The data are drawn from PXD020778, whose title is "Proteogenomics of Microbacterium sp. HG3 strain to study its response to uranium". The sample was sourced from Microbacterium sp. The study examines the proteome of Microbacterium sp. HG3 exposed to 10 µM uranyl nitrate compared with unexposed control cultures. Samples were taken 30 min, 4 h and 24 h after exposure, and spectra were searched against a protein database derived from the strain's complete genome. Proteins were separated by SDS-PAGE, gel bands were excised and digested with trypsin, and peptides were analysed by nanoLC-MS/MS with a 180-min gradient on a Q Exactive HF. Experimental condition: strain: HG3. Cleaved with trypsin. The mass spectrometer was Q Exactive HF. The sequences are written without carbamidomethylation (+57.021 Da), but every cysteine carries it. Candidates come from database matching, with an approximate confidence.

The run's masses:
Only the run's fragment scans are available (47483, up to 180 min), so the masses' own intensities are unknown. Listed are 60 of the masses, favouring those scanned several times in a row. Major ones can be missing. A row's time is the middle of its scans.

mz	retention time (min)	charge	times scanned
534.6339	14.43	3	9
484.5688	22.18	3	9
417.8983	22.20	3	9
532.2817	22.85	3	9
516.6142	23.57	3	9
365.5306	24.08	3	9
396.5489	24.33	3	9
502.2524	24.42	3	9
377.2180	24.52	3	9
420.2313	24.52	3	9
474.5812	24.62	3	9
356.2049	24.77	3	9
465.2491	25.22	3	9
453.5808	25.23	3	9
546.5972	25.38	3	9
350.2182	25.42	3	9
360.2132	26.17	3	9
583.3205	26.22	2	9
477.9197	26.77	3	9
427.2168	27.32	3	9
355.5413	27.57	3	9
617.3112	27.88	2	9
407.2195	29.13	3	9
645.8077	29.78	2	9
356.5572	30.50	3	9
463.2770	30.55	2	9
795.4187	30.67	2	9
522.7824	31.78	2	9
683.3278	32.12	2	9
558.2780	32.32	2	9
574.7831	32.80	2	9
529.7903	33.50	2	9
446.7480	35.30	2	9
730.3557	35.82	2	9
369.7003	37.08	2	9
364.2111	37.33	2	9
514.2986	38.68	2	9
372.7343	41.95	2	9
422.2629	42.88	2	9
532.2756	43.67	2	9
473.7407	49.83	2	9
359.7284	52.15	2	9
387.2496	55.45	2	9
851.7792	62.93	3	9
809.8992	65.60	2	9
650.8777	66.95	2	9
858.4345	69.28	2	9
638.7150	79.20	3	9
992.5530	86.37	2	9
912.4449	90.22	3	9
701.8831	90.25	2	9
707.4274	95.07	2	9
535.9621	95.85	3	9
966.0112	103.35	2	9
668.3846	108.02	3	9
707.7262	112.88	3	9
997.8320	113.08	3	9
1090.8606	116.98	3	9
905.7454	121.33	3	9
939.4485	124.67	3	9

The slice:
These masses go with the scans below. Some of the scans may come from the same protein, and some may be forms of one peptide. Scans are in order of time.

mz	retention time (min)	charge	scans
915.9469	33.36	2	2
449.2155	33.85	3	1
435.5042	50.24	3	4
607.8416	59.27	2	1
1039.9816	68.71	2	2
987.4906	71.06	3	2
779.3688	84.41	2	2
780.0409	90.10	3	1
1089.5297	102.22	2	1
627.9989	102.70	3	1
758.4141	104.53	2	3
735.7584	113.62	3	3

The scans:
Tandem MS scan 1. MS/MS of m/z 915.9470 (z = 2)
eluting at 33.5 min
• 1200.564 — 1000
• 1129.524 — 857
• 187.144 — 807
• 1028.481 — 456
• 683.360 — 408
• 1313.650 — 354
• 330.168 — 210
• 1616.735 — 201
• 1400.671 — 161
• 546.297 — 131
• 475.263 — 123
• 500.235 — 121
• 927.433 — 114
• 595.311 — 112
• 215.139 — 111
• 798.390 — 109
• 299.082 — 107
Identified fragments: 187.144 = a2+, 215.139 = b2+, 330.168 = b3+, 475.263 = y5+, 500.235 = b5-H2O+, 546.297 = y6+, 683.360 = y7+, 798.390 = y8+, 927.433 = y9+, 1028.481 = y10+, 1129.524 = y11+, 1200.564 = y12+, 1313.650 = y13+, 1400.671 = y14+, 1616.735 = y16+
Leading candidate: TIDTSLATTEDHASGVGR 99%

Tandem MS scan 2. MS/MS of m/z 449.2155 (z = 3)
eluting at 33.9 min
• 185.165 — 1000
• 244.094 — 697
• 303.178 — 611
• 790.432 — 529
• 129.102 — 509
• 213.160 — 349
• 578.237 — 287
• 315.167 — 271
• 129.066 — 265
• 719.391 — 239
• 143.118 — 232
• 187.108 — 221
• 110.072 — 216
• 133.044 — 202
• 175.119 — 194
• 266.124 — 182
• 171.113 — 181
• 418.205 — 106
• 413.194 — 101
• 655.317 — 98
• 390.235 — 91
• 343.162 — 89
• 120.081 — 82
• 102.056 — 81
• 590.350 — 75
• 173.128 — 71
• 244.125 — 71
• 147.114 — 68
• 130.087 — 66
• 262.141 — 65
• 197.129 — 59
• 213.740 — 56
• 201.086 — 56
Identified fragments: 102.056 = imm(E), 110.072 = imm(H), 120.081 = imm(F), 129.066 = b2+, 133.044 = imm(C(cam)), 175.119 = y1+, 266.124 = b3+, 303.178 = y2+, 413.194 = b4+, 418.205 = y3+, 578.237 = y4+, 655.317 = b6+
Leading candidate: GAHFIELCDQR 99%
From: Acetyl-CoA carboxylase subunit beta (MLI01_08570, A0A4Y4B5J5, Microbacterium maritypicum)
Further peaks fit a co-eluting peptide: IVAGDVAESLKDK (3+), giving 147.114 = y1+, 213.160 = b2+, 262.141 = y2+, 390.235 = y3+, 590.350 = y5+, 719.391 = y6+, 790.432 = y7+

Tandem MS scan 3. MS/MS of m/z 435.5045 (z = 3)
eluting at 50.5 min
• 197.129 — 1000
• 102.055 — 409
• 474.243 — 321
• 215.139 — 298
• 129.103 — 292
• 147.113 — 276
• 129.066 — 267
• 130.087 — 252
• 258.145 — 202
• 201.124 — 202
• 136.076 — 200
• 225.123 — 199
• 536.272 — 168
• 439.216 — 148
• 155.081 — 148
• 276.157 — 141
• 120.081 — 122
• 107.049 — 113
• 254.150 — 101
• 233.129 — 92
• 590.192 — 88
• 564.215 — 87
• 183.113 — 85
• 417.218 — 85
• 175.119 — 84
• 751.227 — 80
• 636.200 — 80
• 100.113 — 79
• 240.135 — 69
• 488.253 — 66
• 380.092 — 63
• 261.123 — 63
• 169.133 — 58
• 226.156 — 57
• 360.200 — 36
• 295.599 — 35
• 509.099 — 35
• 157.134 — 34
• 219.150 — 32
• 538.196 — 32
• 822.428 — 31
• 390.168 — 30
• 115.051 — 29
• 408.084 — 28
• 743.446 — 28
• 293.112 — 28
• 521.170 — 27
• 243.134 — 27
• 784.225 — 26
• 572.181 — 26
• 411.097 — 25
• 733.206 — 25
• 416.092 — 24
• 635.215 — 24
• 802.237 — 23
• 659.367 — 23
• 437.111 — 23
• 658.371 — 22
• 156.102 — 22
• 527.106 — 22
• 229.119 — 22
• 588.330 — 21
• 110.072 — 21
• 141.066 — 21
Identified fragments: no ion series assigned
Leading candidate: no confident match

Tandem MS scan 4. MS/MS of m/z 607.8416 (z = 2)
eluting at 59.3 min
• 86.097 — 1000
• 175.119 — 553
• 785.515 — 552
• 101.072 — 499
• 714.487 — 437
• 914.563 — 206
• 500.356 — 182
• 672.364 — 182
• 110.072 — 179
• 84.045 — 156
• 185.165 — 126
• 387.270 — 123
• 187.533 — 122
Identified fragments: 84.045 = imm(E-H2O), 86.097 = imm(L/I), 101.072 = imm(Q), 175.119 = y1+, 387.270 = y3+, 500.356 = y4+, 714.487 = y6+, 785.515 = y7+, 914.563 = y8+
Leading candidate: GDQEATLILVR 99%

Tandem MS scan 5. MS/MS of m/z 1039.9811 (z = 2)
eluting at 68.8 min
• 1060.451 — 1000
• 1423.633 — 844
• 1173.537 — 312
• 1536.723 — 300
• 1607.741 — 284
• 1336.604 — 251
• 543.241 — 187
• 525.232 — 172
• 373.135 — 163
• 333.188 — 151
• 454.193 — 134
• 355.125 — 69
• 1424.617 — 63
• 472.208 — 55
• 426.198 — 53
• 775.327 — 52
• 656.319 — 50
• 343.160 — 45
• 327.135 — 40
Identified fragments: 333.188 = y3+, 343.160 = GADV internal, 355.125 = b4-H2O+, 373.135 = b4+, 454.193 = b5-H2O+, 472.208 = b5+, 525.232 = b6-H2O+, 543.241 = b6+, 656.319 = b7+, 1060.451 = y9+, 1173.537 = y10+, 1336.604 = y11+, 1423.633 = y12+, 1536.723 = y13+, 1607.741 = y14+
Leading candidate: EGADVAISYLPQEEEDASR 90%

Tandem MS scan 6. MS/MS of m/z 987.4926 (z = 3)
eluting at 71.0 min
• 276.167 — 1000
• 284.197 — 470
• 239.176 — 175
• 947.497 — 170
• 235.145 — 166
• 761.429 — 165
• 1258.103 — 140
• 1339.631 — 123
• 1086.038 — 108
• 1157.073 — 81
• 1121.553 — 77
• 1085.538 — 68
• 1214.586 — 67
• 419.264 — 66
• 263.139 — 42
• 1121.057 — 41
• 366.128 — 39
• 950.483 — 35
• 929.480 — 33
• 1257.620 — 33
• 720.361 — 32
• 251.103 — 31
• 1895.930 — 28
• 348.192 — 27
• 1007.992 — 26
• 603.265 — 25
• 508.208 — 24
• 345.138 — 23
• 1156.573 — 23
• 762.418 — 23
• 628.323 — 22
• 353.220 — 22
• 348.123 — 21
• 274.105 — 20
Identified fragments: 235.145 = VY-CO internal, 251.103 = YS internal, 263.139 = VY internal, 274.105 = SDA internal, 276.167 = y2+, 284.197 = b3+, 345.138 = SDAA internal, 366.128 = YSD internal, 720.361 = b7+, 761.429 = y6+, 929.480 = b10-H2O+, 947.497 = b10+, 1085.538 = y20++, 1086.038 = y20++ isotope, 1121.057 = y21++, 1121.553 = y21++ isotope, 1156.573 = y22++, 1257.620 = y24++
Leading candidate: LAVYSDAAGVDLIEHGTVSDADTIRDTR 90%

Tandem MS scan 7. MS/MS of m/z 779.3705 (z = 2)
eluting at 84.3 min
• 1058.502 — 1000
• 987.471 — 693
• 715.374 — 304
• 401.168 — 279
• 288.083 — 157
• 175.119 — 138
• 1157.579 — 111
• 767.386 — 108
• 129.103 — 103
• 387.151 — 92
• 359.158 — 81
Identified fragments: 175.119 = y1+, 288.083 = DGD internal, 387.151 = DGDV internal, 401.168 = b4+, 767.386 = y6+, 987.471 = y8+, 1058.502 = y9+, 1157.579 = y10+
Leading candidate: IDGDVAGYTFSWAR 90%

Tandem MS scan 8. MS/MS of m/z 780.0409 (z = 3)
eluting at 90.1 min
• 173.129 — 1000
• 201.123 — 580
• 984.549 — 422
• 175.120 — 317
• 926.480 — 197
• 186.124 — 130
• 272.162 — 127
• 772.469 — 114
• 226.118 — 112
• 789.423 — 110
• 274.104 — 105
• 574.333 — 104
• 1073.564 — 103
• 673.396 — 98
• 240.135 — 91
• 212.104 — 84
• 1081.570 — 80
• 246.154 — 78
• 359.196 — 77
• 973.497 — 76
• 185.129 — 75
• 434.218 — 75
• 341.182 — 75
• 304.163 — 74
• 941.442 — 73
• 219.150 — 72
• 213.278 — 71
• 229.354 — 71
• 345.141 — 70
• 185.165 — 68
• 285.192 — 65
Identified fragments: no ion series assigned
Leading candidate: not identified

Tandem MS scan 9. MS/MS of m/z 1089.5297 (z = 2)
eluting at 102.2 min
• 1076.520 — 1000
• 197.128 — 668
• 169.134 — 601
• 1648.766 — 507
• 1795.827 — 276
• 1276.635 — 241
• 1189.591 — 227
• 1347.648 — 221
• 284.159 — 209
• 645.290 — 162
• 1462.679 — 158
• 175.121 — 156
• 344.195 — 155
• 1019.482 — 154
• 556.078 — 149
Identified fragments: 169.134 = VP-CO internal, 175.121 = y1+, 197.128 = VP internal, 284.159 = b3+, 344.195 = PVF internal, 645.290 = PVFGED internal, 1019.482 = y8+, 1076.520 = y9+, 1189.591 = y10+, 1276.635 = y11+, 1347.648 = y12+, 1462.679 = y13+, 1648.766 = y15+, 1795.827 = y16+
Leading candidate: SVPVFGEDASIGFYNTFTAR 99%
From: anthranilate synthase (phzE1, A0A4Y4B3Y4, Microbacterium maritypicum)

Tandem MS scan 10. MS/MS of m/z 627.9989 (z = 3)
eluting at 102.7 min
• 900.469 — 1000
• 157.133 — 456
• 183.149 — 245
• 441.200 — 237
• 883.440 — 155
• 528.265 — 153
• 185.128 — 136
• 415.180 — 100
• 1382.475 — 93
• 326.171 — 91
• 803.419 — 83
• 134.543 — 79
Identified fragments: 157.133 = a2+, 185.128 = b2+, 326.171 = PID internal, 415.180 = b4+, 441.200 = PIDD internal, 528.265 = b5+, 803.419 = y7+, 883.440 = b8+, 900.469 = y8+
Leading candidate: ALDDILNQVPIDDIAEK 90%

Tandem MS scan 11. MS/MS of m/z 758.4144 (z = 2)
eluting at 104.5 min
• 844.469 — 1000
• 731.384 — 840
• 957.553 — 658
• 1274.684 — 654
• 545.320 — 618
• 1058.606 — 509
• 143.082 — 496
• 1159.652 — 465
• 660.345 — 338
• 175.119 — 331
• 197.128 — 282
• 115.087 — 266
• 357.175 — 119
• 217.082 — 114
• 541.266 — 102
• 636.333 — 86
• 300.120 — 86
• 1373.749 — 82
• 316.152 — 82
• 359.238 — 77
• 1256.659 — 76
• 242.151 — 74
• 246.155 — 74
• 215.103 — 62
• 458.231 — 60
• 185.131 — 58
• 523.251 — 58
Identified fragments: 115.087 = a2+, 143.082 = b2+, 175.119 = y1+, 185.131 = LA internal, 215.103 = VD internal, 217.082 = DT internal, 242.151 = b3+, 246.155 = y2+, 316.152 = VDT internal, 357.175 = b4+, 359.238 = y3+, 458.231 = b5+, 541.266 = b6-H2O+, 545.320 = y4+, 660.345 = y5+, 731.384 = y6+, 844.469 = y7+, 957.553 = y8+, 1058.606 = y9+, 1159.652 = y10+, 1256.659 = y11-H2O+, 1274.684 = y11+, 1373.749 = y12+
Leading candidate: AAVDTTLLADWIAR 99%

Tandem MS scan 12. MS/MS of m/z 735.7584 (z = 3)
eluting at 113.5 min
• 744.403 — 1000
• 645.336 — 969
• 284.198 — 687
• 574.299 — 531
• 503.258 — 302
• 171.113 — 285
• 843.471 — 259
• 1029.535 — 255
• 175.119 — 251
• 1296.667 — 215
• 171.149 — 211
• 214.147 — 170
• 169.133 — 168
Identified fragments: 171.113 = b2+, 175.119 = y1+, 284.198 = b3+, 503.258 = y4+, 574.299 = y5+, 645.336 = y6+, 744.403 = y7+, 843.471 = y8+, 1029.535 = y10+
Leading candidate: GLLIGVALTAPVAGEVVAAAQER 90%

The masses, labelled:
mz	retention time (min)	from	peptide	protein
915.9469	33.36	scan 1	TIDTSLATTEDHASGVGR	-
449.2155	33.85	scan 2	GAHFIELCDQR	Acetyl-CoA carboxylase subunit beta (A0A4Y4B5J5)
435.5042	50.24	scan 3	not assigned	-
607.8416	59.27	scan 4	GDQEATLILVR	-
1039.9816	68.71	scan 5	EGADVAISYLPQEEEDASR	-
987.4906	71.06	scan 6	LAVYSDAAGVDLIEHGTVSDADTIRDTR	-
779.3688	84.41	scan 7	IDGDVAGYTFSWAR	-
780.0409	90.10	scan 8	not assigned	-
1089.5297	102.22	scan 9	SVPVFGEDASIGFYNTFTAR	phzE1
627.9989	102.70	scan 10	ALDDILNQVPIDDIAEK	-
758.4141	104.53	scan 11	AAVDTTLLADWIAR	-
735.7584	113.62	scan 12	GLLIGVALTAPVAGEVVAAAQER	-